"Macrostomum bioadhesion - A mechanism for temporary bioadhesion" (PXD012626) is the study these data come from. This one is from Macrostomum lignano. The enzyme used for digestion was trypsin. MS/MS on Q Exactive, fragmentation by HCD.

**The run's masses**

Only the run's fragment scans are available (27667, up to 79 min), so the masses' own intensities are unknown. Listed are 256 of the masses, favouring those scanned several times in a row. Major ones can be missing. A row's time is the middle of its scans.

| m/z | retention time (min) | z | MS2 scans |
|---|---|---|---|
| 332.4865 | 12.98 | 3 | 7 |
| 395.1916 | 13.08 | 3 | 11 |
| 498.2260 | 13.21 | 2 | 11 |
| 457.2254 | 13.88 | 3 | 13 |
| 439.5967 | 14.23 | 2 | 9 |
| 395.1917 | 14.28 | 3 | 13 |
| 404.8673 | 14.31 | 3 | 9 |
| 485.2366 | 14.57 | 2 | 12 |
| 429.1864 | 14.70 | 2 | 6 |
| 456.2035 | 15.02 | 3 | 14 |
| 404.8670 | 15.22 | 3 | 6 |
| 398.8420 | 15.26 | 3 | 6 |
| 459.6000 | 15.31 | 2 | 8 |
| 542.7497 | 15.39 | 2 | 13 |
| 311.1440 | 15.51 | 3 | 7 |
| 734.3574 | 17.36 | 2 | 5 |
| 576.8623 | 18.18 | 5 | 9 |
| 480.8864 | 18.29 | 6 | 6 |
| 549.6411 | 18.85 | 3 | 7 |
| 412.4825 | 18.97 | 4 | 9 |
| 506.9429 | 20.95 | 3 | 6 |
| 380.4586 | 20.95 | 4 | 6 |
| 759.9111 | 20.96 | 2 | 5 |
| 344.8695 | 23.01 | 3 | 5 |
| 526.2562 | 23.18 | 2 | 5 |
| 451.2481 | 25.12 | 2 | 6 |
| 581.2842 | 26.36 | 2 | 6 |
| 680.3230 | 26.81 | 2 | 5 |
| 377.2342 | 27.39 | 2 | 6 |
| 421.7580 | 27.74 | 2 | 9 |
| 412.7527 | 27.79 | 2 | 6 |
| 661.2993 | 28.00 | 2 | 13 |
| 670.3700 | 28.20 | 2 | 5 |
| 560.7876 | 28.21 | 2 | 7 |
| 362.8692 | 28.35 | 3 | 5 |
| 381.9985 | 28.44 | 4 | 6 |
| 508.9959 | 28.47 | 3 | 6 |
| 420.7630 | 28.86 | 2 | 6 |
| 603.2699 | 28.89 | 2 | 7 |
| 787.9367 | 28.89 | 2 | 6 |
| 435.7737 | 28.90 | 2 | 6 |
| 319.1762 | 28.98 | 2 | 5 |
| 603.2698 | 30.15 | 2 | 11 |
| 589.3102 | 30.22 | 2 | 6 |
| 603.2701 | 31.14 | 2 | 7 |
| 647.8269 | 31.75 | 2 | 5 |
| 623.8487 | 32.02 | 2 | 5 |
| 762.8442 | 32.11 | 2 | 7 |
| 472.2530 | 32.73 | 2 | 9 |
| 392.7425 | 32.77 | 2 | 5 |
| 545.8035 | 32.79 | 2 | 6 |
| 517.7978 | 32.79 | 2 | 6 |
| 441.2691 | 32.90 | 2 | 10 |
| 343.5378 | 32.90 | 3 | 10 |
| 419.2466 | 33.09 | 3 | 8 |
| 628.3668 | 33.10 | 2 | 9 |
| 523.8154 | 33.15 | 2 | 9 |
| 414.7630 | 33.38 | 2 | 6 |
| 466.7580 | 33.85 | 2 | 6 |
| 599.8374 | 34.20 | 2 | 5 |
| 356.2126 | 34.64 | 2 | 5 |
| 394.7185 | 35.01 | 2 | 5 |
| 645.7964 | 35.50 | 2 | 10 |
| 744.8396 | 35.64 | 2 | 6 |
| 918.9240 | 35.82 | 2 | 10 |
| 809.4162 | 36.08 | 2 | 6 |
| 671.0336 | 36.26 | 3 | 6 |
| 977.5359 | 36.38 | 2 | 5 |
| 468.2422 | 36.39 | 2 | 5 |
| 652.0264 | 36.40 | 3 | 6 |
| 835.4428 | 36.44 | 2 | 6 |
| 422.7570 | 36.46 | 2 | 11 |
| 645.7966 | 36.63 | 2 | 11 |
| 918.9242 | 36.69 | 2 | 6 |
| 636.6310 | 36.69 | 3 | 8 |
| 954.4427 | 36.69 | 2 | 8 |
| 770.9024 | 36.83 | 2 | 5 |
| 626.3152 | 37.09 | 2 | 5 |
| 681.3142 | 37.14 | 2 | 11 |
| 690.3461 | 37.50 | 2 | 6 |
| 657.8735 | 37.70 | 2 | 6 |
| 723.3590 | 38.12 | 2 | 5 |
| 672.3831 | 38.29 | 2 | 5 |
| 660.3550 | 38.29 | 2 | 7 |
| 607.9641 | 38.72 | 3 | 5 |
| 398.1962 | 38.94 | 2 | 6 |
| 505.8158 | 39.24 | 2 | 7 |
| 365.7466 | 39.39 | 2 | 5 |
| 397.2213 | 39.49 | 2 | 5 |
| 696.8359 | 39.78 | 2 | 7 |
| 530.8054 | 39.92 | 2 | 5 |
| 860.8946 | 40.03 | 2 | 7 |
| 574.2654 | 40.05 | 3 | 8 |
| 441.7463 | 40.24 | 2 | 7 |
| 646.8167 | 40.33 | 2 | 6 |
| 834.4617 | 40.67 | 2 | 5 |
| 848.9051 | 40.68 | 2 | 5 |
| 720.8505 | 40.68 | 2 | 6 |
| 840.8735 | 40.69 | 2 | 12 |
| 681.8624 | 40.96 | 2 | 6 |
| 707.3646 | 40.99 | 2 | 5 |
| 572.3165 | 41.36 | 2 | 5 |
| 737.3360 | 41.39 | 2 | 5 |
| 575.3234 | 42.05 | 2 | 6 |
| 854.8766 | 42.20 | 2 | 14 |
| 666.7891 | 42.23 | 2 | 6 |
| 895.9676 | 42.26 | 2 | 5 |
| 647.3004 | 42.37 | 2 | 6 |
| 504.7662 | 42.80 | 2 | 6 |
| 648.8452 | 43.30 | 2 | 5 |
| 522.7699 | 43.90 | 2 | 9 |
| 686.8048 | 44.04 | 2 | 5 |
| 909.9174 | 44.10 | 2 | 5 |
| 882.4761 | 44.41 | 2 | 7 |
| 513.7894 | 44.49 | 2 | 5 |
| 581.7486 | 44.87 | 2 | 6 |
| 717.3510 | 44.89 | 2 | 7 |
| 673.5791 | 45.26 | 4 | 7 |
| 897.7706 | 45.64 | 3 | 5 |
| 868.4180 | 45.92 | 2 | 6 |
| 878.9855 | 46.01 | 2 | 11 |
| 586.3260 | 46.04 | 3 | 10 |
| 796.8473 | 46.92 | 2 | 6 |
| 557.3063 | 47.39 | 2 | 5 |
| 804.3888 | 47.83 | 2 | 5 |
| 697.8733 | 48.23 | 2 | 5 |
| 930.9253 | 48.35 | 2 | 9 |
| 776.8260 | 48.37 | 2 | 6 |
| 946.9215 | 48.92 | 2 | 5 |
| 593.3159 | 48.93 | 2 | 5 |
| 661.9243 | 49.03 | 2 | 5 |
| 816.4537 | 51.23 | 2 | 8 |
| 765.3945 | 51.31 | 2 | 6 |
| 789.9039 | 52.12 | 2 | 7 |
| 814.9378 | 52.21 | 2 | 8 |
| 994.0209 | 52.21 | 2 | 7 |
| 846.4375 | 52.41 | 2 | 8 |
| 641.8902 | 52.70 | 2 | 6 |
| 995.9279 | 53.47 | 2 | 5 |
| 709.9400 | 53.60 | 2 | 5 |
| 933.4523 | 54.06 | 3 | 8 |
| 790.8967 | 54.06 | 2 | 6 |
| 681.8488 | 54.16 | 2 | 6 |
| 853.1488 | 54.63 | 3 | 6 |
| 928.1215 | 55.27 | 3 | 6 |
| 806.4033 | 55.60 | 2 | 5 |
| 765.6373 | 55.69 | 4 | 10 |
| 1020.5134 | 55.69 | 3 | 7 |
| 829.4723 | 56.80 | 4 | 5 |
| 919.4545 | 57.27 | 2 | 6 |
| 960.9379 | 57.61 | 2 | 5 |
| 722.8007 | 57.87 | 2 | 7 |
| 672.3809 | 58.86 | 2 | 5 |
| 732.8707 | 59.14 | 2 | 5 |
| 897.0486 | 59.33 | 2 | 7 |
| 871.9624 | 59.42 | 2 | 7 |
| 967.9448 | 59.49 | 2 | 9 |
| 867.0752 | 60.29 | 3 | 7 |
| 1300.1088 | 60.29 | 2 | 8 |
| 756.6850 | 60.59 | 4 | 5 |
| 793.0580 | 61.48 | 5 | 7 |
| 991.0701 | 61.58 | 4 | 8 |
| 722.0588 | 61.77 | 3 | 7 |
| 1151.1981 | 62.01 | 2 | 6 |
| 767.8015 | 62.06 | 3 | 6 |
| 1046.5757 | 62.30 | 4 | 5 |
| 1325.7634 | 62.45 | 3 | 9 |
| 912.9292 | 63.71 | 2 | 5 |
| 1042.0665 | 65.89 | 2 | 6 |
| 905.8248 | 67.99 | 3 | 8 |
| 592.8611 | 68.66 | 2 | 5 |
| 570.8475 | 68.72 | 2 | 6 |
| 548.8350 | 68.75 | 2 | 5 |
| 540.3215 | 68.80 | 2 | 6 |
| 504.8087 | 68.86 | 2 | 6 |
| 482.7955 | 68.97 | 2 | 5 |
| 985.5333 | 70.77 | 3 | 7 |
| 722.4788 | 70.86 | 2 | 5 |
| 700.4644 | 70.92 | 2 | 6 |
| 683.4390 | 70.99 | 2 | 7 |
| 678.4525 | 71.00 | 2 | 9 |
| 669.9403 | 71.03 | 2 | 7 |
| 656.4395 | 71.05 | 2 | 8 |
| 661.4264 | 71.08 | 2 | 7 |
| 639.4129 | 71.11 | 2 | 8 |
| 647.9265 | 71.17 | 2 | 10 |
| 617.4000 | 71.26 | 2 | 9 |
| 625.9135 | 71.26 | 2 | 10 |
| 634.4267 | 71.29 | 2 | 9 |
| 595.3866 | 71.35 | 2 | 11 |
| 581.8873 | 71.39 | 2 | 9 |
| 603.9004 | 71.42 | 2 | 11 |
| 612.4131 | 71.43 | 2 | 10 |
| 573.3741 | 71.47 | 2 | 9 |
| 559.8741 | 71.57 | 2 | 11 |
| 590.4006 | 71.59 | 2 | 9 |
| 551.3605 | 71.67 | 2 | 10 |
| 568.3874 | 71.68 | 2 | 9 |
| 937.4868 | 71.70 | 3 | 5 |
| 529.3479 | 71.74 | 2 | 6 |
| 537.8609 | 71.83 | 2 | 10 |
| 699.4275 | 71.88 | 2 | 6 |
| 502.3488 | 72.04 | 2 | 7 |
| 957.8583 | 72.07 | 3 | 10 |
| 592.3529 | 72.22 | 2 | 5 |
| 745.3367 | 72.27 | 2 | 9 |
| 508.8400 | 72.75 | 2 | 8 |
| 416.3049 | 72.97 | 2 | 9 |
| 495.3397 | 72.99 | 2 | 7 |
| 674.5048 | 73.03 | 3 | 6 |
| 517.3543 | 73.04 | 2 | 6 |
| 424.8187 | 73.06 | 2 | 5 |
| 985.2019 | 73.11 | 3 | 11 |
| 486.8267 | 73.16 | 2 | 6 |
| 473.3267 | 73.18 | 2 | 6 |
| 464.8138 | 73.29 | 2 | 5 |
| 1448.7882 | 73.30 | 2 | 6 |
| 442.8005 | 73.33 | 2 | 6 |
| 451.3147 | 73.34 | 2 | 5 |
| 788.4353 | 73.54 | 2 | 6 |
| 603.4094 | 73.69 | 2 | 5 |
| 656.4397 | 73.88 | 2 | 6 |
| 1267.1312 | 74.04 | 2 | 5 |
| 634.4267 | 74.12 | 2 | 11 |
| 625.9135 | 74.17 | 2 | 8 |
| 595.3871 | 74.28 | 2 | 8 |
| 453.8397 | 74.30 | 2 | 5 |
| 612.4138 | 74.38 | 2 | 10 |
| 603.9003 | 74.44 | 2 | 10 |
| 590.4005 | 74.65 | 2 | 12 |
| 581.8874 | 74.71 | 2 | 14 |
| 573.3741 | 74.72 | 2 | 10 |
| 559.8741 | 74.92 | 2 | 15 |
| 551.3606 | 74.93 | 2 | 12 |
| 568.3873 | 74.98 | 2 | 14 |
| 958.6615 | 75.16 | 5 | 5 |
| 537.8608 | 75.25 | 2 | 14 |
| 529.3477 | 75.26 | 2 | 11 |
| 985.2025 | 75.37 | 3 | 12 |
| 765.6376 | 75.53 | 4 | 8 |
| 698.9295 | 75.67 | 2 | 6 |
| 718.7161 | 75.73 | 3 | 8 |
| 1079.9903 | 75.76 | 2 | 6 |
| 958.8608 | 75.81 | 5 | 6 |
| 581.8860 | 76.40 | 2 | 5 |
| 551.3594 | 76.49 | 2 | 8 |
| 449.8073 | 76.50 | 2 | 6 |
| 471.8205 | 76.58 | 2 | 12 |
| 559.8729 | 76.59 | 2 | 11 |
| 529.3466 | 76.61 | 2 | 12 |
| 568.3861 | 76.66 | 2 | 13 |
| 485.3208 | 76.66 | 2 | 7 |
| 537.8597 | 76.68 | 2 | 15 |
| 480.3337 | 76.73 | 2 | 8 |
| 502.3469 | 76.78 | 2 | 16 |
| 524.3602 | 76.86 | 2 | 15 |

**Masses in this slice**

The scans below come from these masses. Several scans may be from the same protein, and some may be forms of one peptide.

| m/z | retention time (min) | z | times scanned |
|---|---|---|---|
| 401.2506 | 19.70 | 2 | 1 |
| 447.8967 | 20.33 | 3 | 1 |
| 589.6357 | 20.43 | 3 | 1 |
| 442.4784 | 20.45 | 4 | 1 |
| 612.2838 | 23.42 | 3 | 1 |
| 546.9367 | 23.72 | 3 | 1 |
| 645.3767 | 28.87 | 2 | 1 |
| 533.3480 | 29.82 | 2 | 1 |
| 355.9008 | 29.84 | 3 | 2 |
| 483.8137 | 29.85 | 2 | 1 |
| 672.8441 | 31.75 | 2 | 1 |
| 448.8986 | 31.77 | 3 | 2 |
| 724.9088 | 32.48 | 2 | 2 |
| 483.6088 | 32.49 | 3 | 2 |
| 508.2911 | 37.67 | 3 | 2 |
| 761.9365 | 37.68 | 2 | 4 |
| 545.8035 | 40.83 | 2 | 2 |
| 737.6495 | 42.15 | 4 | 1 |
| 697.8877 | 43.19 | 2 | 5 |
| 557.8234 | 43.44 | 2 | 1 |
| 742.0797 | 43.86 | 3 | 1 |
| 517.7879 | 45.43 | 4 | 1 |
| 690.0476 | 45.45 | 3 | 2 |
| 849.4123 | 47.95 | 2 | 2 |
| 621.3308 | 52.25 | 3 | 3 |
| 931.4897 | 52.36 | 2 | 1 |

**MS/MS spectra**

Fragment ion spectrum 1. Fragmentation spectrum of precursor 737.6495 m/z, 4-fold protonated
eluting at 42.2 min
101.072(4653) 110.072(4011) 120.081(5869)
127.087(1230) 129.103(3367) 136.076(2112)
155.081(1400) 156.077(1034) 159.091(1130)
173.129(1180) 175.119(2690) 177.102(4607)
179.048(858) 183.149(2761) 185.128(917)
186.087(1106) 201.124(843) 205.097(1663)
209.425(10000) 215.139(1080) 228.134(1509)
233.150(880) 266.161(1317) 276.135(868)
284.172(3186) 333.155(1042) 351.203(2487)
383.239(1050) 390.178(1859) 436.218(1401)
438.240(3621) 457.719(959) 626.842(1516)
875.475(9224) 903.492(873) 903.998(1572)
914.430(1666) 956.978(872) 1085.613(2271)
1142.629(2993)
Candidate sequences: {"SLRDQDQALITGVN(deam)RDEPLALSAVVHK with an M+1 precursor": "tentative", "SLRDQDQALITGVNRDEPLALSAVVHK with an M+2 precursor": "doubtful"}
A deamidated peptide is hard to tell from a heavier isotope of the unmodified one.
Protein: VWFD domain-containing protein (A0A1I8GGF5), if the peptide is right
Ions assigned, taking the likeliest candidate: 101.072 is Imm-Q | 110.072 is Imm-H | 129.103 is y1-H2O | 284.172 is y2 | 914.430 is b8 | 903.998 is y17²⁺ | 266.161 is y2-H2O | 173.129 is a2 | 383.239 is y3 | 457.719 is b8²⁺ | 956.978 is b17²⁺ | 201.124 is b2

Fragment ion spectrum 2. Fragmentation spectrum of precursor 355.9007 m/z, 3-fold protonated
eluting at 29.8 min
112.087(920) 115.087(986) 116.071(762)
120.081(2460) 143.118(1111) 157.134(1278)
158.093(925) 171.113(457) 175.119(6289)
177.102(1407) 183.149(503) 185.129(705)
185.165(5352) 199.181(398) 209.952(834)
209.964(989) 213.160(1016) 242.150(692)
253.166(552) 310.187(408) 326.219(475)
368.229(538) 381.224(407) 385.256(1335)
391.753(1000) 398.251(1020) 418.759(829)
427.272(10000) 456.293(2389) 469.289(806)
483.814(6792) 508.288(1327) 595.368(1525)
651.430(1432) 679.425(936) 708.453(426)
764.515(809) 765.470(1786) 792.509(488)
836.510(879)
Candidate sequences: {"VLAGLRAPLR": "confident"}
Protein: VWFD domain-containing protein (A0A1I8GGF5)
Ions assigned: 427.272 is y8²⁺ | 483.814 is y9²⁺ | 175.119 is y1 | 185.165 is a2 | 456.293 is y4 | 765.470 is y7-NH3 | 595.368 is y5-NH3 | 385.256 is y3 | 157.134 is int LA-CO | 143.118 is int GL-CO | 398.251 is int AGLR | 213.160 is b2 | 391.753 is y7²⁺ | 158.093 is y1-NH3 | 112.087 is Imm-R-NH3 | 836.510 is y8-NH3 | 418.759 is y8-NH3²⁺ | 185.129 is int LA | 242.150 is int LAG | 368.229 is y3-NH3 | 171.113 is int GL | 708.453 is y6-NH3

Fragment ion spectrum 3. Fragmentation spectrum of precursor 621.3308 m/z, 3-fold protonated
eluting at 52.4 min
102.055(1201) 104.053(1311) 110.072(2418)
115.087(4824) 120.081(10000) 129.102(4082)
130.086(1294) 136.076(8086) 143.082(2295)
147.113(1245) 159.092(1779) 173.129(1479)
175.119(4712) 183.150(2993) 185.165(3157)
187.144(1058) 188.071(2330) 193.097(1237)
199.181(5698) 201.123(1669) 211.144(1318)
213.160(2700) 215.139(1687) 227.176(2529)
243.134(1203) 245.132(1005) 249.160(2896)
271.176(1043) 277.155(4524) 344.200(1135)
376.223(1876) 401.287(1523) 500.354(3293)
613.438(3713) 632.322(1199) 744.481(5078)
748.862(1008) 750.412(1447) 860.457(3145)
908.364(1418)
Candidate sequences: {"AAGYC(cam)DRNPLMLVILR": "confident"}
Protein: VWFD domain-containing protein (A0A1I8GGF5)
Ions assigned: 136.076 is Imm-Y | 744.481 is y6 | 115.087 is a2 | 175.119 is y1 | 613.438 is y5 | 500.354 is y4 | 860.457 is y14²⁺ | 143.082 is b2 | 401.287 is y3 | 750.412 is y12²⁺ | 908.364 is b8 | 104.053 is Imm-M | 344.200 is int MLV | 271.176 is y2-NH3

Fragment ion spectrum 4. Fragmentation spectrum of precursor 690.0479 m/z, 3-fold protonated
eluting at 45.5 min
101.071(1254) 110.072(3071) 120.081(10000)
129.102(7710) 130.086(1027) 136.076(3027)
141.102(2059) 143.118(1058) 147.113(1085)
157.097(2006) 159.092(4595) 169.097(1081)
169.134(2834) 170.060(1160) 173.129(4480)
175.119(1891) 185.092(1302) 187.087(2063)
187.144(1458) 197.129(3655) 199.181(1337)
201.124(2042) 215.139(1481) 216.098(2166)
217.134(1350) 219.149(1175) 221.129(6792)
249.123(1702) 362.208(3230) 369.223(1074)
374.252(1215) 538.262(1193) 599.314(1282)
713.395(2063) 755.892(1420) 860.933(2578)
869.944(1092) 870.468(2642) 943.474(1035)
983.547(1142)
Candidate sequences: {"LTLKNEESGLISALHEVSK": "fairly confident"}
Protein: VWFD domain-containing protein (A0A1I8GGF5)
Ions assigned: 129.102 is y1-H2O | 197.129 is b2-H2O | 110.072 is Imm-H | 870.468 is y8 | 215.139 is b2 | 187.144 is a2 | 599.314 is y5 | 983.547 is y9 | 147.113 is y1 | 130.086 is y1-NH3

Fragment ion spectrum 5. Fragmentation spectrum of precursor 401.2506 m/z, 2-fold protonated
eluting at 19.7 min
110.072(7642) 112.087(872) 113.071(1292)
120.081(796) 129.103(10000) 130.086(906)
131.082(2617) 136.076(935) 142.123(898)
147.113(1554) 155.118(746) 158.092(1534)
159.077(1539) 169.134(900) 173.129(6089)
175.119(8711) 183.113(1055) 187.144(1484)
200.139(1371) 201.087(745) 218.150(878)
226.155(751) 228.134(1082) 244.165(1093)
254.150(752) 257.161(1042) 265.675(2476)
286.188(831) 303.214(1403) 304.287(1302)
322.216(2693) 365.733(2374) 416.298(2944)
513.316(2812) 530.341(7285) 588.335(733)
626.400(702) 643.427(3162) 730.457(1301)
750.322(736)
Candidate sequences: {"ASLNLKR": "confident"}
Protein: VWFD domain-containing protein (A0A1I8GGF5)
Ions assigned: 175.119 is y1 | 530.341 is y4 | 643.427 is y5 | 416.298 is y3 | 513.316 is y4-NH3 | 322.216 is y5²⁺ | 131.082 is a2 | 265.675 is y4²⁺ | 365.733 is y6²⁺ | 159.077 is b2 | 158.092 is y1-NH3 | 303.214 is y2 | 200.139 is int LN-CO | 730.457 is y6 | 244.165 is a3 | 228.134 is int LN | 257.161 is y4-NH3²⁺ | 112.087 is Imm-R-NH3 | 286.188 is y2-NH3 | 254.150 is b3-H2O | 626.400 is y5-NH3

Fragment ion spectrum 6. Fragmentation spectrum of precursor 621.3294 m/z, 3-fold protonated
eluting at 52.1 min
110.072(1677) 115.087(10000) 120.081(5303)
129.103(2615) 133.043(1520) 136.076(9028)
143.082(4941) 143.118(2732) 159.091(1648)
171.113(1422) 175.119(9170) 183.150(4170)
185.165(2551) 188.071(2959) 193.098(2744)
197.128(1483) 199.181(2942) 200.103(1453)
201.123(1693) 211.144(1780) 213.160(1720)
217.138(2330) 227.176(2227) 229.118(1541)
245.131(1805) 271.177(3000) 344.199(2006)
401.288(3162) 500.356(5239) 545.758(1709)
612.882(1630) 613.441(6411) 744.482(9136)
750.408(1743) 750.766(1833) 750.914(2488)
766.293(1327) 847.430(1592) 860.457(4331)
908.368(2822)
Same precursor as scan 3 and at about the same time. Recurring here: that scan's b8, y1, y3, y4, y5, y6, y12²⁺ and y14²⁺.
Candidate sequences: {"AAGYC(cam)DRNPLMLVILR": "confident"}
Protein: VWFD domain-containing protein (A0A1I8GGF5)
Ions assigned: 115.087 is a2 | 175.119 is y1 | 744.482 is y6 | 136.076 is Imm-Y | 613.441 is y5 | 500.356 is y4 | 143.082 is b2 | 860.457 is y14²⁺ | 183.150 is int PL-CO | 401.288 is y3 | 271.177 is y2-NH3 | 199.181 is int IL-CO | 908.368 is b8 | 185.165 is int LV-CO | 750.914 is y12²⁺+i | 217.138 is int LM-CO | 227.176 is int IL | 344.199 is int MLV | 245.131 is int LM | 211.144 is int PL | 750.408 is y12²⁺ | 213.160 is int LV | 612.882 is y10²⁺ | 133.043 is Imm-C(cam) | 200.103 is b3

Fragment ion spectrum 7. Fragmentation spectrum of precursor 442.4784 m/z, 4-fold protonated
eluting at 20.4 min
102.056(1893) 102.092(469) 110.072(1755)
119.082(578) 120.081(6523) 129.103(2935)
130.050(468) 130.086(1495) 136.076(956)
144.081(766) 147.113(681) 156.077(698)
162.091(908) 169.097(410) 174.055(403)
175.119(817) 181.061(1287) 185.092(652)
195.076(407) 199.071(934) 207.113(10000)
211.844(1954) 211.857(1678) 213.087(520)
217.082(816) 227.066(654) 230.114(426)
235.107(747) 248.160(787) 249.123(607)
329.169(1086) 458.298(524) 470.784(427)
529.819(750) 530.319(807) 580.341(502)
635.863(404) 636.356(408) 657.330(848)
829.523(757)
Candidate sequences: {"SFEDETTQSKRPITK": "confident"}
Protein: VWFD domain-containing protein (A0A1I8GGF5)
Ions assigned: 207.113 is a2 | 120.081 is Imm-F | 129.103 is y1-H2O | 102.056 is Imm-E | 130.086 is y1-NH3 | 530.319 is y9²⁺+i | 248.160 is y2 | 829.523 is y7 | 529.819 is y9²⁺ | 235.107 is b2 | 147.113 is y1 | 458.298 is y4 | 580.341 is y10²⁺ | 470.784 is y8-NH3²⁺ | 230.114 is int TQ | 636.356 is y11-NH3²⁺ | 635.863 is y11-H2O²⁺

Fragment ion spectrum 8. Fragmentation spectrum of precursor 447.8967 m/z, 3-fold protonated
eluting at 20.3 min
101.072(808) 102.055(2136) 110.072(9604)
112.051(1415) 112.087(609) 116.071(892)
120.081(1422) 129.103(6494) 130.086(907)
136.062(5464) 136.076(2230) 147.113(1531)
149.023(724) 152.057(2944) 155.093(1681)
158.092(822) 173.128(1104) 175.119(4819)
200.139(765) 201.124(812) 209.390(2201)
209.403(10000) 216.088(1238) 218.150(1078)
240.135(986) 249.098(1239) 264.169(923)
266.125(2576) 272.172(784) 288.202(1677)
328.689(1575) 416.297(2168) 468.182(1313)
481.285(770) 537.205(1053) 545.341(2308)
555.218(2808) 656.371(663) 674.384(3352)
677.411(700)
Candidate sequences: {"HQSDSIEEKIR": "confident"}
Protein: VWFD domain-containing protein (A0A1I8GGF5)
Ions assigned: 110.072 is Imm-H | 175.119 is y1 | 674.384 is y5 | 555.218 is b5 | 266.125 is b2 | 545.341 is y4 | 416.297 is y3 | 102.055 is Imm-E | 288.202 is y2 | 328.689 is y5-H2O²⁺ | 468.182 is b4 | 249.098 is b2-NH3 | 173.128 is int SI-CO | 537.205 is b5-H2O | 264.169 is y4-H2O²⁺ | 158.092 is y1-NH3 | 201.124 is int SI | 101.072 is Imm-Q | 200.139 is y3-NH3²⁺ | 656.371 is y5-H2O | 112.087 is Imm-R-NH3

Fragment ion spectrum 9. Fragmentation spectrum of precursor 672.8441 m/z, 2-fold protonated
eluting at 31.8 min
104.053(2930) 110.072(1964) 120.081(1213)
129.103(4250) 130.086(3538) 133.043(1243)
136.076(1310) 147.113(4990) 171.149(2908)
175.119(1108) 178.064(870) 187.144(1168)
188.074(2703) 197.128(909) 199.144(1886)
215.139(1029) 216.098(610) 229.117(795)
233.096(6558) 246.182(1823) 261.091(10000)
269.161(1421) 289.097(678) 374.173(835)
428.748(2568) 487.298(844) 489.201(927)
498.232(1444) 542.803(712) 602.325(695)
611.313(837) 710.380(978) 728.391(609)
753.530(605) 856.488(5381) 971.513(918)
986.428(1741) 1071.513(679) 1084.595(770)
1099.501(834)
Candidate sequences: {"MEIDPERDIVK": "confident"}
Protein: VWFD domain-containing protein (A0A1I8GGF5)
Ions assigned: 261.091 is b2 | 233.096 is a2 | 856.488 is y7 | 147.113 is y1 | 129.103 is y1-H2O | 130.086 is y1-NH3 | 104.053 is Imm-M | 428.748 is y7²⁺ | 246.182 is y2 | 986.428 is b8 | 498.232 is int DPER | 710.380 is int PERDIV | 489.201 is b4 | 971.513 is y8 | 611.313 is int PERDI | 374.173 is b3 | 1099.501 is b9 | 229.117 is int ID | 1084.595 is y9 | 542.803 is y9²⁺ | 1071.513 is a9

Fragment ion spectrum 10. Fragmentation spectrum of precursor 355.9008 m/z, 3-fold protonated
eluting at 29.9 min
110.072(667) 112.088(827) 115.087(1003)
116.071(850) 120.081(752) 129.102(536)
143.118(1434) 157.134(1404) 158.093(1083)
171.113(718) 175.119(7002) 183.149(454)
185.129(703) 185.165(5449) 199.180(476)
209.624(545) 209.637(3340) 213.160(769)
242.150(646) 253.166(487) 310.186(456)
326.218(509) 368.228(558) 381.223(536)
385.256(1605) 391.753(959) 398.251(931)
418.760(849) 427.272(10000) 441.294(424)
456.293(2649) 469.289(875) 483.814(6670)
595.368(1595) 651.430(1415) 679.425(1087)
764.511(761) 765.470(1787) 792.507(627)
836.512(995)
The same precursor as scan 2 and at about the same time. Shared peaks include scan 2's b2, y1, y3, y4, y7²⁺, y8²⁺ and y9²⁺.
Candidate sequences: {"VLAGLRAPLR": "confident"}
Protein: VWFD domain-containing protein (A0A1I8GGF5)
Ions assigned: 427.272 is y8²⁺ | 175.119 is y1 | 483.814 is y9²⁺ | 185.165 is a2 | 456.293 is y4 | 765.470 is y7-NH3 | 385.256 is y3 | 595.368 is y5-NH3 | 143.118 is int GL-CO | 157.134 is int LA-CO | 158.093 is y1-NH3 | 836.512 is y8-NH3 | 391.753 is y7²⁺ | 398.251 is int AGLR | 418.760 is y8-NH3²⁺ | 112.088 is Imm-R-NH3 | 213.160 is b2 | 171.113 is int GL | 185.129 is int LA | 242.150 is int LAG | 368.228 is y3-NH3

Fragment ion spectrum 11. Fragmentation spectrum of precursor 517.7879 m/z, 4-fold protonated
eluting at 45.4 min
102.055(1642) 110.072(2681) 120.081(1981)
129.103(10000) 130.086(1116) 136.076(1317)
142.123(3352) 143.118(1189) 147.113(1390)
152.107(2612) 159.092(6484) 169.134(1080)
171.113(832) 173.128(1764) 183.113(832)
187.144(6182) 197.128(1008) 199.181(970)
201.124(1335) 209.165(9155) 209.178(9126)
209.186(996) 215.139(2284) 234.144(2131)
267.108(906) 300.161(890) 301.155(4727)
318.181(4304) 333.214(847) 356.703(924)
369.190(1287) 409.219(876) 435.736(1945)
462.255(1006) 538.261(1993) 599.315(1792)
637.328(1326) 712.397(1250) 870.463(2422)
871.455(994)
The same neutral mass as scan 4, in a different charge state and at about the same time. The peaks in common include scan 4's b2, y1, y5 and y8.
Candidate sequences: {"LTLKNEESGLISALHEVSK": "fairly confident"}
Protein: VWFD domain-containing protein (A0A1I8GGF5)
Ions assigned: 129.103 is y1-H2O | 187.144 is a2 | 110.072 is Imm-H | 870.463 is y8 | 215.139 is b2 | 234.144 is y2 | 435.736 is y8²⁺ | 599.315 is y5 | 102.055 is Imm-E | 147.113 is y1 | 712.397 is y6 | 130.086 is y1-NH3 | 197.128 is b2-H2O | 462.255 is y4 | 356.703 is y6²⁺ | 300.161 is y5²⁺ | 409.219 is int SALH | 333.214 is y3

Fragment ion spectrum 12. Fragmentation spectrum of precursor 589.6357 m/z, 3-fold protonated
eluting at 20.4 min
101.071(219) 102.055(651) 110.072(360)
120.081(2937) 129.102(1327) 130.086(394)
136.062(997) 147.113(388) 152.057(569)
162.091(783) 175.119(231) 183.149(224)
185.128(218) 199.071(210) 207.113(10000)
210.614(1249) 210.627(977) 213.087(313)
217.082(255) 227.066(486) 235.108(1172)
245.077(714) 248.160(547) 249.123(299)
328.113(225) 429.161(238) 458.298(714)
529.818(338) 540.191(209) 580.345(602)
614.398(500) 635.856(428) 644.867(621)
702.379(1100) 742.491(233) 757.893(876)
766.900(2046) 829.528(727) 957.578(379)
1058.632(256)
The same neutral mass as scan 7, at another charge and at about the same time. Shared peaks include that scan's b2, y1, y2, y4, y7, y9²⁺ and y10²⁺.
Candidate sequences: {"SFEDETTQSKRPITK": "confident"}
Protein: VWFD domain-containing protein (A0A1I8GGF5)
Ions assigned: 207.113 is a2 | 120.081 is Imm-F | 766.900 is y13²⁺ | 129.102 is y1-H2O | 235.108 is b2 | 702.379 is y12²⁺ | 757.893 is y13-H2O²⁺ | 829.528 is y7 | 245.077 is int ED | 458.298 is y4 | 102.055 is Imm-E | 644.867 is y11²⁺ | 580.345 is y10²⁺ | 248.160 is y2 | 614.398 is y5 | 227.066 is int ED-H2O | 635.856 is y11-H2O²⁺ | 130.086 is y1-NH3 | 147.113 is y1 | 957.578 is y8 | 529.818 is y9²⁺ | 1058.632 is y9 | 217.082 is int ED-CO | 742.491 is y6 | 101.071 is Imm-Q

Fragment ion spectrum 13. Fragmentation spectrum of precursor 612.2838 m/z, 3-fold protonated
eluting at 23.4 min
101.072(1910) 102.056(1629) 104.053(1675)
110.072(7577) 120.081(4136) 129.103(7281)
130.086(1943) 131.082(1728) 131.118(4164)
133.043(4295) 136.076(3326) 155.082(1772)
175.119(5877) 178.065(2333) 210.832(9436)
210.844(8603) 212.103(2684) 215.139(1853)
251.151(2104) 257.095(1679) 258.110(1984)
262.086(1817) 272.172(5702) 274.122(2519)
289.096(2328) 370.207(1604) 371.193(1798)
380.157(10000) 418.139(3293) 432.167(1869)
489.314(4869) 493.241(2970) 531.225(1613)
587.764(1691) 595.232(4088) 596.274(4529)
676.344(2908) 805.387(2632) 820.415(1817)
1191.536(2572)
Candidate sequences: {"IC(cam)QELPNC(cam)ESDSRVK": "fairly confident"}
Protein: VWFD domain-containing protein (A0A1I8GGF5)
Ions assigned: 129.103 is y1-H2O | 489.314 is y4 | 596.274 is y10²⁺ | 133.043 is Imm-C(cam) | 1191.536 is y10 | 274.122 is b2 | 130.086 is y1-NH3 | 101.072 is Imm-Q | 820.415 is y7 | 587.764 is y10-NH3²⁺ | 102.056 is Imm-E | 531.225 is b4

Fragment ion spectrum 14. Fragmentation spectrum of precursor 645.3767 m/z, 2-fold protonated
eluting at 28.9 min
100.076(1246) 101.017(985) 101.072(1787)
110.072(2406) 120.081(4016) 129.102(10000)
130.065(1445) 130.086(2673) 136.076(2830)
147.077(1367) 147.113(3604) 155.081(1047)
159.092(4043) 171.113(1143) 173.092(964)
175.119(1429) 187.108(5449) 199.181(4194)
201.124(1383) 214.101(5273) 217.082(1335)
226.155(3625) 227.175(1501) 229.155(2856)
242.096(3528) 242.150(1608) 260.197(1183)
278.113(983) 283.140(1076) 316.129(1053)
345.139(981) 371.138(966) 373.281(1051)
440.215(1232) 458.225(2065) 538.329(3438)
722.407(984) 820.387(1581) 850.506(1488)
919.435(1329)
Candidate sequences: {"DVPKKYADLIK": "fairly confident"}
Protein: VWFD domain-containing protein (A0A1I8GGF5)
Ions assigned: 129.102 is y1-H2O | 187.108 is a2 | 147.113 is y1 | 538.329 is y9²⁺ | 136.076 is Imm-Y | 130.086 is y1-NH3 | 850.506 is y7 | 260.197 is y2 | 373.281 is y3 | 722.407 is y6

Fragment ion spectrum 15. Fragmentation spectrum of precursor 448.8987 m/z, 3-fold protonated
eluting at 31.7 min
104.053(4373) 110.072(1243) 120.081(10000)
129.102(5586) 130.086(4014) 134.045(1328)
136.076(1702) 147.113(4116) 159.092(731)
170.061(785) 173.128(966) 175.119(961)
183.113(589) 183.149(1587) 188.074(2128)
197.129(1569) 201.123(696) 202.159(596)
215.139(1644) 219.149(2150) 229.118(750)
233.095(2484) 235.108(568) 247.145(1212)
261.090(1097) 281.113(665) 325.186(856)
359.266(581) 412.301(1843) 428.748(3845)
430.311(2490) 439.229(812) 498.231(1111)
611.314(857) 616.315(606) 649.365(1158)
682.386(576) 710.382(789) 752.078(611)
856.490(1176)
Same neutral mass as scan 9, at another charge and at about the same time. The peaks in common include that scan's b2, y1, y7 and y7²⁺.
Candidate sequences: {"MEIDPERDIVK": "fairly confident"}
Protein: VWFD domain-containing protein (A0A1I8GGF5)
Ions assigned: 129.102 is y1-H2O | 104.053 is Imm-M | 147.113 is y1 | 130.086 is y1-NH3 | 428.748 is y7²⁺ | 233.095 is a2 | 856.490 is y7 | 498.231 is int DPER | 261.090 is b2 | 611.314 is int PERDI | 710.382 is int PERDIV | 359.266 is y3

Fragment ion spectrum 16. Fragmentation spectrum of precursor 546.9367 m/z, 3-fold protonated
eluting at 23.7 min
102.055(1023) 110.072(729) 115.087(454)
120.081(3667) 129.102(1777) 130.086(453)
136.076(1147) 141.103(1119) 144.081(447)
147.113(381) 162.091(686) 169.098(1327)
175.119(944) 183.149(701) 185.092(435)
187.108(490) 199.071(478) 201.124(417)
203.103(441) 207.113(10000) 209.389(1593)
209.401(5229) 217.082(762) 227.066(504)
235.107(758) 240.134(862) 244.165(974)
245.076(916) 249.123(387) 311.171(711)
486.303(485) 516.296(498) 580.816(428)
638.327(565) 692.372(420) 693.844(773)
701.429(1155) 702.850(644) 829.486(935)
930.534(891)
Against scan 7, this peptide measures about 128.10 Da lighter. Recurring here: that scan's b2. Moved by the same mass, divided by the ion's charge: scan 7's y7 to 701.429 (y6 here), y10²⁺ to 516.296 (y9²⁺ here).
Candidate sequences: {"SFEDETTQSKRPIT": "confident"}
Protein: VWFD domain-containing protein (A0A1I8GGF5)
Ions assigned: 207.113 is a2 | 120.081 is Imm-F | 701.429 is y6 | 102.055 is y1-H2O | 829.486 is y7 | 245.076 is int ED | 930.534 is y8 | 693.844 is y12-H2O²⁺ | 217.082 is int ED-CO | 235.107 is b2 | 702.850 is y12²⁺ | 638.327 is y11²⁺ | 227.066 is int ED-H2O | 516.296 is y9²⁺ | 486.303 is y4 | 203.103 is int TT | 185.092 is int TT-H2O | 580.816 is y10²⁺

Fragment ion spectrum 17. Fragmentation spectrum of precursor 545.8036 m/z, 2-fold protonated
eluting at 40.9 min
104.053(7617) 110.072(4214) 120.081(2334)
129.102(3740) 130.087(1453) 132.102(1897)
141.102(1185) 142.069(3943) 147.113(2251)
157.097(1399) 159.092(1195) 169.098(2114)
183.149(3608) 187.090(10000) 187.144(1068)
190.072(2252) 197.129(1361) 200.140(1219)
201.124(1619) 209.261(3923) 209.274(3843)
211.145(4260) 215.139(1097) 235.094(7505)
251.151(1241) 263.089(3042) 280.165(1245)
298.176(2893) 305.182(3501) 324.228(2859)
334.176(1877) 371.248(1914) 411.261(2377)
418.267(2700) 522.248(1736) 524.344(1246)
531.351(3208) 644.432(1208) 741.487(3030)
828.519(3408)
Candidate sequences: {"MMSPILLSAK": "confident"}
Protein: a variant or close relative of VWFD domain-containing protein (A0A1I8GGF5)
Ions assigned: 104.053 is Imm-M | 235.094 is a2 | 129.102 is y1-H2O | 305.182 is y3 | 828.519 is y8 | 531.351 is y5 | 263.089 is b2 | 741.487 is y7 | 298.176 is int SPI | 324.228 is int PIL | 418.267 is y4 | 411.261 is int SPIL | 147.113 is y1 | 371.248 is y7²⁺ | 201.124 is y2-NH3 | 130.087 is y1-NH3 | 524.344 is int PILLS | 280.165 is int SPI-H2O | 200.140 is y2-H2O | 644.432 is y6

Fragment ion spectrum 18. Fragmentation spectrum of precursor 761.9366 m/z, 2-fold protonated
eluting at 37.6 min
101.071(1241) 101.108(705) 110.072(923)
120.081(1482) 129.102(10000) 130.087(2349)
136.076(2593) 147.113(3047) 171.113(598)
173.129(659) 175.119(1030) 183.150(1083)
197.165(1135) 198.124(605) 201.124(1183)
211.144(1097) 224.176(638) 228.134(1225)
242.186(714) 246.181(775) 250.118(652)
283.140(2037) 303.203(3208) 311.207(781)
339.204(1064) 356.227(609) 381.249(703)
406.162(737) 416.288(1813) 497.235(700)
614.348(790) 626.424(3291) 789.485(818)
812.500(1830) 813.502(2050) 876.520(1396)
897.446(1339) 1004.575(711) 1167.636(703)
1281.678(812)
Candidate sequences: {"KLNYQSYPLLGVK": "confident"}
Protein: VWFD domain-containing protein (A0A1I8GGF5)
Ions assigned: 129.102 is y1-H2O | 626.424 is y6 | 303.203 is y3 | 147.113 is y1 | 136.076 is Imm-Y | 130.087 is y1-NH3 | 416.288 is y4 | 876.520 is y8 | 897.446 is b7 | 101.071 is Imm-Q | 228.134 is int LN | 211.144 is int PL | 183.150 is int PL-CO | 339.204 is b3-NH3 | 789.485 is y7 | 1281.678 is y11 | 246.181 is y2 | 242.186 is b2 | 1004.575 is y9 | 101.108 is a1 | 381.249 is int PLLG | 1167.636 is y10 | 224.176 is b2-H2O | 356.227 is b3 | 171.113 is int LG

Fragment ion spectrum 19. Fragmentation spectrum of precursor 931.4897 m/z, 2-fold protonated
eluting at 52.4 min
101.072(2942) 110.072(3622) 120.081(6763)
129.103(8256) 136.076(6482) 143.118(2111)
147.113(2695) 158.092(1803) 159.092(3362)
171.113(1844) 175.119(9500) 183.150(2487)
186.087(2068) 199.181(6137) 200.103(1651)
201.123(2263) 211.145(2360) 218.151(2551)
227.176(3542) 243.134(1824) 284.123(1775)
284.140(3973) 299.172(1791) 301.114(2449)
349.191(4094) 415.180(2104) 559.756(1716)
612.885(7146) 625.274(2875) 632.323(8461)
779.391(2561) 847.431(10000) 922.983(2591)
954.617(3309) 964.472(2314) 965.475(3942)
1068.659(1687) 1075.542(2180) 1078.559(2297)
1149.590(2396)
Same neutral mass as scan 6, in a different charge state and at about the same time. Recurring here: scan 6's b3, y1 and y10²⁺.
Candidate sequences: {"AAGYC(cam)DRNPLMLVILR": "fairly confident"}
Protein: VWFD domain-containing protein (A0A1I8GGF5)
Ions assigned: 175.119 is y1 | 612.885 is y10²⁺ | 136.076 is Imm-Y | 954.617 is y8 | 625.274 is b11²⁺ | 922.983 is prec-NH3²⁺ | 158.092 is y1-NH3 | 559.756 is b10²⁺ | 1068.659 is y9 | 200.103 is b3

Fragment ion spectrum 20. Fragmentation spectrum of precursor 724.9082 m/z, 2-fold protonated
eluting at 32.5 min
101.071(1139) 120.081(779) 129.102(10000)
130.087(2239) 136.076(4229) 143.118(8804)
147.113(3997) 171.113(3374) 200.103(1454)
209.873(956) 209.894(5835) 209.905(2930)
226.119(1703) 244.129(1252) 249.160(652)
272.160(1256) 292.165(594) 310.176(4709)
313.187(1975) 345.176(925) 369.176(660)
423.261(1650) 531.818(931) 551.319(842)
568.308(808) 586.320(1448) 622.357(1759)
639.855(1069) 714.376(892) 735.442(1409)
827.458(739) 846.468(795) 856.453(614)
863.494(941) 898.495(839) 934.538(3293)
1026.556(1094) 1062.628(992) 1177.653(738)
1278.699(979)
Candidate sequences: {"GITDKAQLAQLYK": "confident"}
Protein: VWFD domain-containing protein (A0A1I8GGF5)
Ions assigned: 129.102 is y1-H2O | 143.118 is a2 | 310.176 is y2 | 136.076 is Imm-Y | 147.113 is y1 | 171.113 is b2 | 934.538 is y8 | 130.087 is y1-NH3 | 313.187 is int AQL | 622.357 is y5 | 423.261 is y3 | 200.103 is int AQ | 586.320 is b6 | 735.442 is y6 | 272.160 is b3 | 244.129 is int DK | 101.071 is Imm-Q | 1026.556 is b10 | 639.855 is y11²⁺ | 1062.628 is y9 | 1278.699 is y11 | 863.494 is y7 | 531.818 is y9²⁺ | 345.176 is int TDK | 714.376 is b7 | 551.319 is y4 | 898.495 is b9 | 568.308 is b6-H2O | 846.468 is y7-NH3 | 827.458 is b8 | 1177.653 is y10 | 369.176 is b4-H2O | 292.165 is y2-H2O

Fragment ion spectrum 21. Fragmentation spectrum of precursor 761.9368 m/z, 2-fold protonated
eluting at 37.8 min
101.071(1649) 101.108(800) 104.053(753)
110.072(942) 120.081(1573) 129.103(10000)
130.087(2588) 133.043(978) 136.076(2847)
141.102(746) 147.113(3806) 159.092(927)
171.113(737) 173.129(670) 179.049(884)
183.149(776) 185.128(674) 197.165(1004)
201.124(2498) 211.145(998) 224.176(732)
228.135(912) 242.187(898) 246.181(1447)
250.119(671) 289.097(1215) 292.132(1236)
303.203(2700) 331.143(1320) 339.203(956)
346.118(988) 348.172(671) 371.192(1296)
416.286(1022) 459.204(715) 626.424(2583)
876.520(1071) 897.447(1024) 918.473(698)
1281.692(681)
The same precursor as scan 18 and at about the same time. Shared peaks include that scan's b7, y1, y2, y3, y4, y6, y8 and y11.
Candidate sequences: {"KLNYQSYPLLGVK": "confident"}
Protein: VWFD domain-containing protein (A0A1I8GGF5)
Ions assigned: 129.103 is y1-H2O | 147.113 is y1 | 136.076 is Imm-Y | 303.203 is y3 | 130.087 is y1-NH3 | 626.424 is y6 | 101.071 is Imm-Q | 246.181 is y2 | 876.520 is y8 | 897.447 is b7 | 416.286 is y4 | 339.203 is b3-NH3 | 242.187 is b2 | 101.108 is a1 | 224.176 is b2-H2O | 1281.692 is y11

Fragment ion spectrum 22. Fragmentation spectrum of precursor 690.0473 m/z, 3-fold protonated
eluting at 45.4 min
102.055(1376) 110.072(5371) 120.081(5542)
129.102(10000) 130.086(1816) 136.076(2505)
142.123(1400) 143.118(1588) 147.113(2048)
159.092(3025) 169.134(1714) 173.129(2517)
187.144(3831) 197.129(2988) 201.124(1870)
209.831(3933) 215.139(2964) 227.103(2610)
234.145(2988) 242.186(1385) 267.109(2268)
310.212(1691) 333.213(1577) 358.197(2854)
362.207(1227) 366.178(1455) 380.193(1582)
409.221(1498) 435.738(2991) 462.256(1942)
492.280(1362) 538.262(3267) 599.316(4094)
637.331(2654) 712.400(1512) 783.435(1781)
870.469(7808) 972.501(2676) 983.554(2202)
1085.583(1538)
The same precursor as scan 4 and at about the same time. The peaks in common include scan 4's b2, y1, y5, y8 and y9.
Candidate sequences: {"LTLKNEESGLISALHEVSK": "confident"}
Protein: VWFD domain-containing protein (A0A1I8GGF5)
Ions assigned: 129.102 is y1-H2O | 870.469 is y8 | 110.072 is Imm-H | 599.316 is y5 | 187.144 is a2 | 435.738 is y8²⁺ | 197.129 is b2-H2O | 234.145 is y2 | 215.139 is b2 | 972.501 is b9 | 173.129 is int IS-CO | 267.109 is int HE | 983.554 is y9 | 147.113 is y1 | 462.256 is y4 | 201.124 is int IS | 130.086 is y1-NH3 | 783.435 is y7 | 310.212 is b3-H2O | 380.193 is int LHE | 333.213 is y3 | 1085.583 is b10 | 712.400 is y6 | 409.221 is int SALH | 366.178 is int HEV | 242.186 is int LK | 102.055 is Imm-E | 492.280 is y9²⁺

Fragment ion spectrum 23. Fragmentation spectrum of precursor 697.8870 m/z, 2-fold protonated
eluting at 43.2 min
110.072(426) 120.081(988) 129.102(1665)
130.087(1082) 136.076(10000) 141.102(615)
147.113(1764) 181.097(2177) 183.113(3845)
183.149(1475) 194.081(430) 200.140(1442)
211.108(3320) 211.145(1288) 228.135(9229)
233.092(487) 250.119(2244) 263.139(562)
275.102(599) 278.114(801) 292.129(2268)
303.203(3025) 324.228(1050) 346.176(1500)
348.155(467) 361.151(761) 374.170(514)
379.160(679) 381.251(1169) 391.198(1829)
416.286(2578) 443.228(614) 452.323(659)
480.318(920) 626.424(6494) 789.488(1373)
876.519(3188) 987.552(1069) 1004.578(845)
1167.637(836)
Against scan 18, this peptide measures about 128.10 Da lighter. The peaks in common include scan 18's y1, y3, y4, y6, y7, y8, y9 and y10. Moved by the same mass: scan 18's b3 to 228.135 (b2 here).
Candidate sequences: {"LNYQSYPLLGVK": "confident"}
Protein: VWFD domain-containing protein (A0A1I8GGF5)
Ions assigned: 136.076 is Imm-Y | 228.135 is b2 | 626.424 is y6 | 211.108 is b2-NH3 | 876.519 is y8 | 303.203 is y3 | 416.286 is y4 | 292.129 is int YQ | 250.119 is int NY-CO | 391.198 is b3 | 147.113 is y1 | 129.102 is y1-H2O | 183.149 is int PL-CO | 200.140 is a2 | 789.488 is y7 | 211.145 is int PL | 381.251 is int PLLG | 130.087 is y1-NH3 | 987.552 is y9-NH3 | 324.228 is int PLL | 480.318 is int PLLGV | 1004.578 is y9 | 1167.637 is y10 | 278.114 is int NY | 361.151 is int YQS-H2O | 379.160 is int YQS | 374.170 is b3-NH3 | 348.155 is int SYP

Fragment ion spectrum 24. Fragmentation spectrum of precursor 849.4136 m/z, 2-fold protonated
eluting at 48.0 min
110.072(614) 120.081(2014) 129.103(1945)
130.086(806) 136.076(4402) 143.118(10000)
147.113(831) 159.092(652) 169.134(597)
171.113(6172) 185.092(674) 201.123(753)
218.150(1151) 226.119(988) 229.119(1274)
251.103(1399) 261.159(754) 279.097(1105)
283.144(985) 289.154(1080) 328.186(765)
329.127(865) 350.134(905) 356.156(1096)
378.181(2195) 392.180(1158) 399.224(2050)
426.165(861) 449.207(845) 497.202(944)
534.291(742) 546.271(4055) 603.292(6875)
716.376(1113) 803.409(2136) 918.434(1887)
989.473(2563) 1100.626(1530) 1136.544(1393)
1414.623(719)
Candidate sequences: {"AVIDYFADSLGPAC(cam)AK": "confident"}
Protein: VWFD domain-containing protein (A0A1I8GGF5)
Ions assigned: 143.118 is a2 | 603.292 is y6 | 171.113 is b2 | 136.076 is Imm-Y | 546.271 is y5 | 989.473 is y10 | 378.181 is y3 | 803.409 is y8 | 399.224 is b4 | 120.081 is Imm-F | 129.103 is y1-H2O | 918.434 is y9 | 251.103 is int DY-CO | 1136.544 is y11 | 229.119 is int ID | 392.180 is int IDY | 218.150 is y2 | 716.376 is y7 | 279.097 is int DY | 226.119 is int GPA | 497.202 is int DYFA | 329.127 is int PAC(cam) | 426.165 is int DYF | 147.113 is y1 | 130.086 is y1-NH3 | 328.186 is int VID | 201.123 is y2-NH3 | 1414.623 is y13

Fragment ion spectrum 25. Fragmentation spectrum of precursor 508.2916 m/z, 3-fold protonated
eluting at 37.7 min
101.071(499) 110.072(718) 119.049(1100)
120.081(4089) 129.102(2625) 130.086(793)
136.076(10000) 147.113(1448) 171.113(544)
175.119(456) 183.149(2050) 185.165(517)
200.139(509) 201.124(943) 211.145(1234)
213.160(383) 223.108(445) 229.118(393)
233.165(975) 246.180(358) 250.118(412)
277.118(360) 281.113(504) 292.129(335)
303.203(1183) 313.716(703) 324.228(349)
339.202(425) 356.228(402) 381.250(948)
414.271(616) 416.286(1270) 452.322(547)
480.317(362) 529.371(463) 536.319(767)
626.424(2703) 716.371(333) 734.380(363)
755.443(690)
Same neutral mass as scan 18, at another charge and at about the same time. Shared peaks include that scan's b3, y1, y2, y3, y4 and y6.
Candidate sequences: {"KLNYQSYPLLGVK": "confident"}
Protein: VWFD domain-containing protein (A0A1I8GGF5)
Ions assigned: 136.076 is Imm-Y | 626.424 is y6 | 129.102 is y1-H2O | 183.149 is int PL-CO | 147.113 is y1 | 416.286 is y4 | 211.145 is int PL | 303.203 is y3 | 381.250 is int PLLG | 130.086 is y1-NH3 | 313.716 is y6²⁺ | 171.113 is int LG | 101.071 is Imm-Q | 529.371 is y5 | 339.202 is b3-NH3 | 356.228 is b3 | 734.380 is b6 | 480.317 is int PLLGV | 246.180 is y2 | 324.228 is int PLL | 292.129 is int YQ | 716.371 is b6-H2O

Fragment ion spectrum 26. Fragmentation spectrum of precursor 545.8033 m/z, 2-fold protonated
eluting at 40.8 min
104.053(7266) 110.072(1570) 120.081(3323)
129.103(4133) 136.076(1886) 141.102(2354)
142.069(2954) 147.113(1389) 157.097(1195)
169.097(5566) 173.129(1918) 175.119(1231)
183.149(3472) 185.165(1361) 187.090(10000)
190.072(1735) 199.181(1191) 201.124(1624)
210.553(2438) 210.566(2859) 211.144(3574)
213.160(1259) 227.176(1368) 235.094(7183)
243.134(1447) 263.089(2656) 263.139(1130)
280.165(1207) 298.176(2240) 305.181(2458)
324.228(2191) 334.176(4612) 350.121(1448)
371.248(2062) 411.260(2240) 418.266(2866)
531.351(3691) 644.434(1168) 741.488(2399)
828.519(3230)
Same precursor as scan 17 and at about the same time. Recurring here: that scan's y1, y3, y4, y5, y6, y7, y7²⁺ and y8.
Candidate sequences: {"MMSPILLSAK": "confident"}
Protein: a variant or close relative of VWFD domain-containing protein (A0A1I8GGF5)
Ions assigned: 104.053 is Imm-M | 235.094 is a2 | 129.103 is y1-H2O | 531.351 is y5 | 828.519 is y8 | 418.266 is y4 | 263.089 is b2 | 305.181 is y3 | 741.488 is y7 | 298.176 is int SPI | 411.260 is int SPIL | 324.228 is int PIL | 371.248 is y7²⁺ | 201.124 is y2-NH3 | 350.121 is b3 | 147.113 is y1 | 280.165 is int SPI-H2O | 644.434 is y6

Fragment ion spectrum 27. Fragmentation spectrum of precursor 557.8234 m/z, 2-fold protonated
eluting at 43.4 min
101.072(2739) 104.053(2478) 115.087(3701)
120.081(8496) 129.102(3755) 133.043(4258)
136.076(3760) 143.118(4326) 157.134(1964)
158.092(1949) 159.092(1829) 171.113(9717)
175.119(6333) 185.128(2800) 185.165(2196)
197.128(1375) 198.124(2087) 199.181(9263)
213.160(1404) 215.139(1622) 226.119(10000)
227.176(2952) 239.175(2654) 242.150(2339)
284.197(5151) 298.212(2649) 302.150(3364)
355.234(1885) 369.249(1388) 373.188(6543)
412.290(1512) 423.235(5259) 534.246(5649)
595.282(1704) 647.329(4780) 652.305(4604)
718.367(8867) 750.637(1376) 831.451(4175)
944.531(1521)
Candidate sequences: {"VALLAIGNMGR": "confident"}
Protein: VWFD domain-containing protein (A0A1I8GGF5)
Ions assigned: 171.113 is b2 | 718.367 is y7 | 175.119 is y1 | 534.246 is y5 | 284.197 is b3 | 647.329 is y6 | 143.118 is a2 | 831.451 is y8 | 298.212 is int ALL | 104.053 is Imm-M | 242.150 is int AIG | 158.092 is y1-NH3 | 355.234 is int LAIG | 944.531 is y9 | 369.249 is int ALLA

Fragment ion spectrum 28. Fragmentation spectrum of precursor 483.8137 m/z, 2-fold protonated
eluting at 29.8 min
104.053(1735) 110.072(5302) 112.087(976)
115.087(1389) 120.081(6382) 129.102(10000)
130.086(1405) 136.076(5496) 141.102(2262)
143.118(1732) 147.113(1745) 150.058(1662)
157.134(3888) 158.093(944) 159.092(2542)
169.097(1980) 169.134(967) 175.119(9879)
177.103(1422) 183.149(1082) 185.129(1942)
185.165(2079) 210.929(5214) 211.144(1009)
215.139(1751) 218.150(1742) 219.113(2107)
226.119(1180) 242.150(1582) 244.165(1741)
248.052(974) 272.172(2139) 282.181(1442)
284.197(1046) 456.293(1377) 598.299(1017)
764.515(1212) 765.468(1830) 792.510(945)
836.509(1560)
Candidate sequences: {"LAGLRAPLR": "confident"}
Protein: VWFD domain-containing protein (A0A1I8GGF5)
Ions assigned: 175.119 is y1 | 157.134 is a2 | 185.129 is b2 | 765.468 is y7-NH3 | 242.150 is b3 | 836.509 is y8-NH3 | 282.181 is int APL | 456.293 is y4 | 764.515 is a8 | 112.087 is Imm-R-NH3 | 792.510 is b8 | 158.093 is y1-NH3

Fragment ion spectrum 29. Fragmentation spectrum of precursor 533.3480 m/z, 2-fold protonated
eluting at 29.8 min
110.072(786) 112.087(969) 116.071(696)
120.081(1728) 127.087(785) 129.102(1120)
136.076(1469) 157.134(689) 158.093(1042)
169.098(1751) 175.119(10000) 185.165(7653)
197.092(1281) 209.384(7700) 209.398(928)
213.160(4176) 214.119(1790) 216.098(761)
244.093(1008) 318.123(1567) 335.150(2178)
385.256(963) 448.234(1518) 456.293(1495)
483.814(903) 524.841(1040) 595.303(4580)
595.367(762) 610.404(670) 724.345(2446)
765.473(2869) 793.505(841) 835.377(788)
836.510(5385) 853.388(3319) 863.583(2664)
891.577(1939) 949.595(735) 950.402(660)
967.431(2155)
Same neutral mass as scan 10, at another charge and at about the same time. Recurring here: scan 10's b2, y1, y3, y4 and y9²⁺.
Candidate sequences: {"VLAGLRAPLR": "confident"}
Protein: VWFD domain-containing protein (A0A1I8GGF5)
Ions assigned: 175.119 is y1 | 185.165 is a2 | 836.510 is y8-NH3 | 213.160 is b2 | 765.473 is y7-NH3 | 863.583 is a9 | 891.577 is b9 | 169.098 is int AP | 456.293 is y4 | 158.093 is y1-NH3 | 112.087 is Imm-R-NH3 | 385.256 is y3 | 483.814 is y9²⁺ | 595.367 is y5-NH3 | 949.595 is y9-NH3 | 610.404 is b6
Likely also present: VNEEFLC(cam)R [z=2] - 214.119 is b2 | 335.150 is y2 | 448.234 is y3 | 595.303 is y4 | 724.345 is y5 | 853.388 is y6 | 967.431 is y7

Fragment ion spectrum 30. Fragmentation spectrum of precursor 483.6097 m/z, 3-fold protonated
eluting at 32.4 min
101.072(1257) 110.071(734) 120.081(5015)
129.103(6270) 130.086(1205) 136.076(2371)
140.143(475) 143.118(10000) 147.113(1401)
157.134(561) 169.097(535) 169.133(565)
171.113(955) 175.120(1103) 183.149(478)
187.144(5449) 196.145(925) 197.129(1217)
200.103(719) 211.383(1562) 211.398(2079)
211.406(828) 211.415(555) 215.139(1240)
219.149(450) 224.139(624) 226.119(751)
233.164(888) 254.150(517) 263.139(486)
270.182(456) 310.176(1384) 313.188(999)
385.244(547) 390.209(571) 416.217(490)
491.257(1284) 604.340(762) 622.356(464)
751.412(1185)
The same neutral mass as scan 20, in a different charge state and at about the same time. The peaks in common include scan 20's b2, y1, y2 and y5.
Candidate sequences: {"GITDKAQLAQLYK": "fairly confident"}
Protein: VWFD domain-containing protein (A0A1I8GGF5)
Ions assigned: 143.118 is a2 | 129.103 is y1-H2O | 136.076 is Imm-Y | 147.113 is y1 | 310.176 is y2 | 101.072 is Imm-Q | 130.086 is y1-NH3 | 313.188 is int AQL | 171.113 is b2 | 254.150 is b3-H2O | 416.217 is int TDKA | 622.356 is y5

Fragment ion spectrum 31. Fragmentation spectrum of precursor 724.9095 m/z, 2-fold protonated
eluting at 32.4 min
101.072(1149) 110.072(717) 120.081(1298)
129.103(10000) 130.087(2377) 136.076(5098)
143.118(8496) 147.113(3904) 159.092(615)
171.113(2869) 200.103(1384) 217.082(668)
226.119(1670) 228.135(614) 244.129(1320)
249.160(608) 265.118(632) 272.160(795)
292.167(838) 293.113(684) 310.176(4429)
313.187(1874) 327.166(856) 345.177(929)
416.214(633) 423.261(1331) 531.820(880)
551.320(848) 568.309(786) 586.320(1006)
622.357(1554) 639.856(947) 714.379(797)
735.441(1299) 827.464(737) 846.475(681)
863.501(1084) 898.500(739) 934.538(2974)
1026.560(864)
Same precursor as scan 20 and at about the same time. The peaks in common include scan 20's y3, y4, y5, y6, y7, y8, y9²⁺ and y11²⁺.
Candidate sequences: {"GITDKAQLAQLYK": "confident"}
Protein: VWFD domain-containing protein (A0A1I8GGF5)
Ions assigned: 129.103 is y1-H2O | 143.118 is a2 | 136.076 is Imm-Y | 310.176 is y2 | 147.113 is y1 | 934.538 is y8 | 171.113 is b2 | 130.087 is y1-NH3 | 313.187 is int AQL | 622.357 is y5 | 200.103 is int AQ | 423.261 is y3 | 244.129 is int DK | 735.441 is y6 | 101.072 is Imm-Q | 863.501 is y7 | 586.320 is b6 | 639.856 is y11²⁺ | 345.177 is int TDK | 531.820 is y9²⁺ | 1026.560 is b10 | 327.166 is int TDK-H2O | 551.320 is y4 | 292.167 is y2-H2O | 714.379 is b7 | 272.160 is b3 | 568.309 is b6-H2O | 898.500 is b9 | 827.464 is b8 | 846.475 is y7-NH3 | 217.082 is int TD | 416.214 is int TDKA

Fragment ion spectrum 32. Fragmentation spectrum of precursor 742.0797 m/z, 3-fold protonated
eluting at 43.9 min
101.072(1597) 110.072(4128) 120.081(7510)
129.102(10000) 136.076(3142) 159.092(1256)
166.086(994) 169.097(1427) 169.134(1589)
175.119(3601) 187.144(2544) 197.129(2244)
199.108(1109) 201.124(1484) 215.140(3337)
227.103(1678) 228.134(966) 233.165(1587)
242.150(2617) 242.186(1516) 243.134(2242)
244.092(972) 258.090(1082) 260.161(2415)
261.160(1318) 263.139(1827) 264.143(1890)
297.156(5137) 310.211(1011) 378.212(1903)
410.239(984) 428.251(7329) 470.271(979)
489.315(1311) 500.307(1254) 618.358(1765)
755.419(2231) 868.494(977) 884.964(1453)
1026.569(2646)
Compared with scan 11, this peptide measures about 156.09 Da heavier. Shared peaks include scan 11's b2. Shifted by that mass, divided by the ion's charge: that scan's y3 to 489.315 (y4 here), y4 to 618.358 (y5 here), y5 to 755.419 (y6 here), y5²⁺ to 378.212 (y6²⁺ here), y6 to 868.494 (y7 here).
Candidate sequences: {"LTLKNEESGLISALHEVSKR": "fairly confident"}
Protein: VWFD domain-containing protein (A0A1I8GGF5)
Ions assigned: 110.072 is Imm-H | 175.119 is y1 | 215.140 is b2 | 1026.569 is y9 | 187.144 is a2 | 197.129 is b2-H2O | 755.419 is y6 | 378.212 is y6²⁺ | 618.358 is y5 | 884.964 is y16²⁺ | 489.315 is y4 | 310.211 is b3-H2O | 470.271 is y8²⁺ | 868.494 is y7

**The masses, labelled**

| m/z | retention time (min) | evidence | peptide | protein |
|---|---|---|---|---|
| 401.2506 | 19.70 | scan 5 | ASLNLKR | VWFD domain-containing protein (A0A1I8GGF5) |
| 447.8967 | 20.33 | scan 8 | HQSDSIEEKIR | VWFD domain-containing protein (A0A1I8GGF5) |
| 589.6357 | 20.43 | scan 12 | SFEDETTQSKRPITK | VWFD domain-containing protein (A0A1I8GGF5) |
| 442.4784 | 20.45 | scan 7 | SFEDETTQSKRPITK | VWFD domain-containing protein (A0A1I8GGF5) |
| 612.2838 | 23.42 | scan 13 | IC(cam)QELPNC(cam)ESDSRVK | VWFD domain-containing protein (A0A1I8GGF5) |
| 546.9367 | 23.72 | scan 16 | SFEDETTQSKRPIT | VWFD domain-containing protein (A0A1I8GGF5) |
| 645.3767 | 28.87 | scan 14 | DVPKKYADLIK | VWFD domain-containing protein (A0A1I8GGF5) |
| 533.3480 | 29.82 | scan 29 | VLAGLRAPLR | VWFD domain-containing protein (A0A1I8GGF5) |
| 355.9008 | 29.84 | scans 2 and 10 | VLAGLRAPLR | VWFD domain-containing protein (A0A1I8GGF5) |
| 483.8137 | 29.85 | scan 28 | LAGLRAPLR | VWFD domain-containing protein (A0A1I8GGF5) |
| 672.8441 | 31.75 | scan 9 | MEIDPERDIVK | VWFD domain-containing protein (A0A1I8GGF5) |
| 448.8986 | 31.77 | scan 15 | MEIDPERDIVK | VWFD domain-containing protein (A0A1I8GGF5) |
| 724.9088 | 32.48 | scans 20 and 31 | GITDKAQLAQLYK | VWFD domain-containing protein (A0A1I8GGF5) |
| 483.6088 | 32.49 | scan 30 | GITDKAQLAQLYK | VWFD domain-containing protein (A0A1I8GGF5) |
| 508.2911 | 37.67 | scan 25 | KLNYQSYPLLGVK | VWFD domain-containing protein (A0A1I8GGF5) |
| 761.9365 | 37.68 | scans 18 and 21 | KLNYQSYPLLGVK | VWFD domain-containing protein (A0A1I8GGF5) |
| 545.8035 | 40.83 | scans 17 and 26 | MMSPILLSAK | a variant or close relative of VWFD domain-containing protein (A0A1I8GGF5) |
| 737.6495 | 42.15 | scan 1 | SLRDQDQALITGVN(deam)RDEPLALSAVVHK with an M+1 precursor (only a guess) | VWFD domain-containing protein (A0A1I8GGF5), if the peptide is right |
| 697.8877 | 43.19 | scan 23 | LNYQSYPLLGVK | VWFD domain-containing protein (A0A1I8GGF5) |
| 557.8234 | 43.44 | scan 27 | VALLAIGNMGR | VWFD domain-containing protein (A0A1I8GGF5) |
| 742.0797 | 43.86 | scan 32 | LTLKNEESGLISALHEVSKR | VWFD domain-containing protein (A0A1I8GGF5) |
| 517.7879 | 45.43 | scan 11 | LTLKNEESGLISALHEVSK | VWFD domain-containing protein (A0A1I8GGF5) |
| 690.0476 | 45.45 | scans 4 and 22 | LTLKNEESGLISALHEVSK | VWFD domain-containing protein (A0A1I8GGF5) |
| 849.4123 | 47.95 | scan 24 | AVIDYFADSLGPAC(cam)AK | VWFD domain-containing protein (A0A1I8GGF5) |
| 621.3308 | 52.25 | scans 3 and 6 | AAGYC(cam)DRNPLMLVILR | VWFD domain-containing protein (A0A1I8GGF5) |
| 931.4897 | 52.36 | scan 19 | AAGYC(cam)DRNPLMLVILR | VWFD domain-containing protein (A0A1I8GGF5) |

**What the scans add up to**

- Scans 2, 3, 4, 5, 6, 7, 8, 9, 10, 11, 12, 13, 14, 15, 16, 17, 18, 19, 20, 21, 22, 23, 24, 25, 26, 27, 28, 29, 30, 31 and 32: 18 peptides of VWFD domain-containing protein (A0A1I8GGF5) or of its close relatives. Scan 1 may belong here too.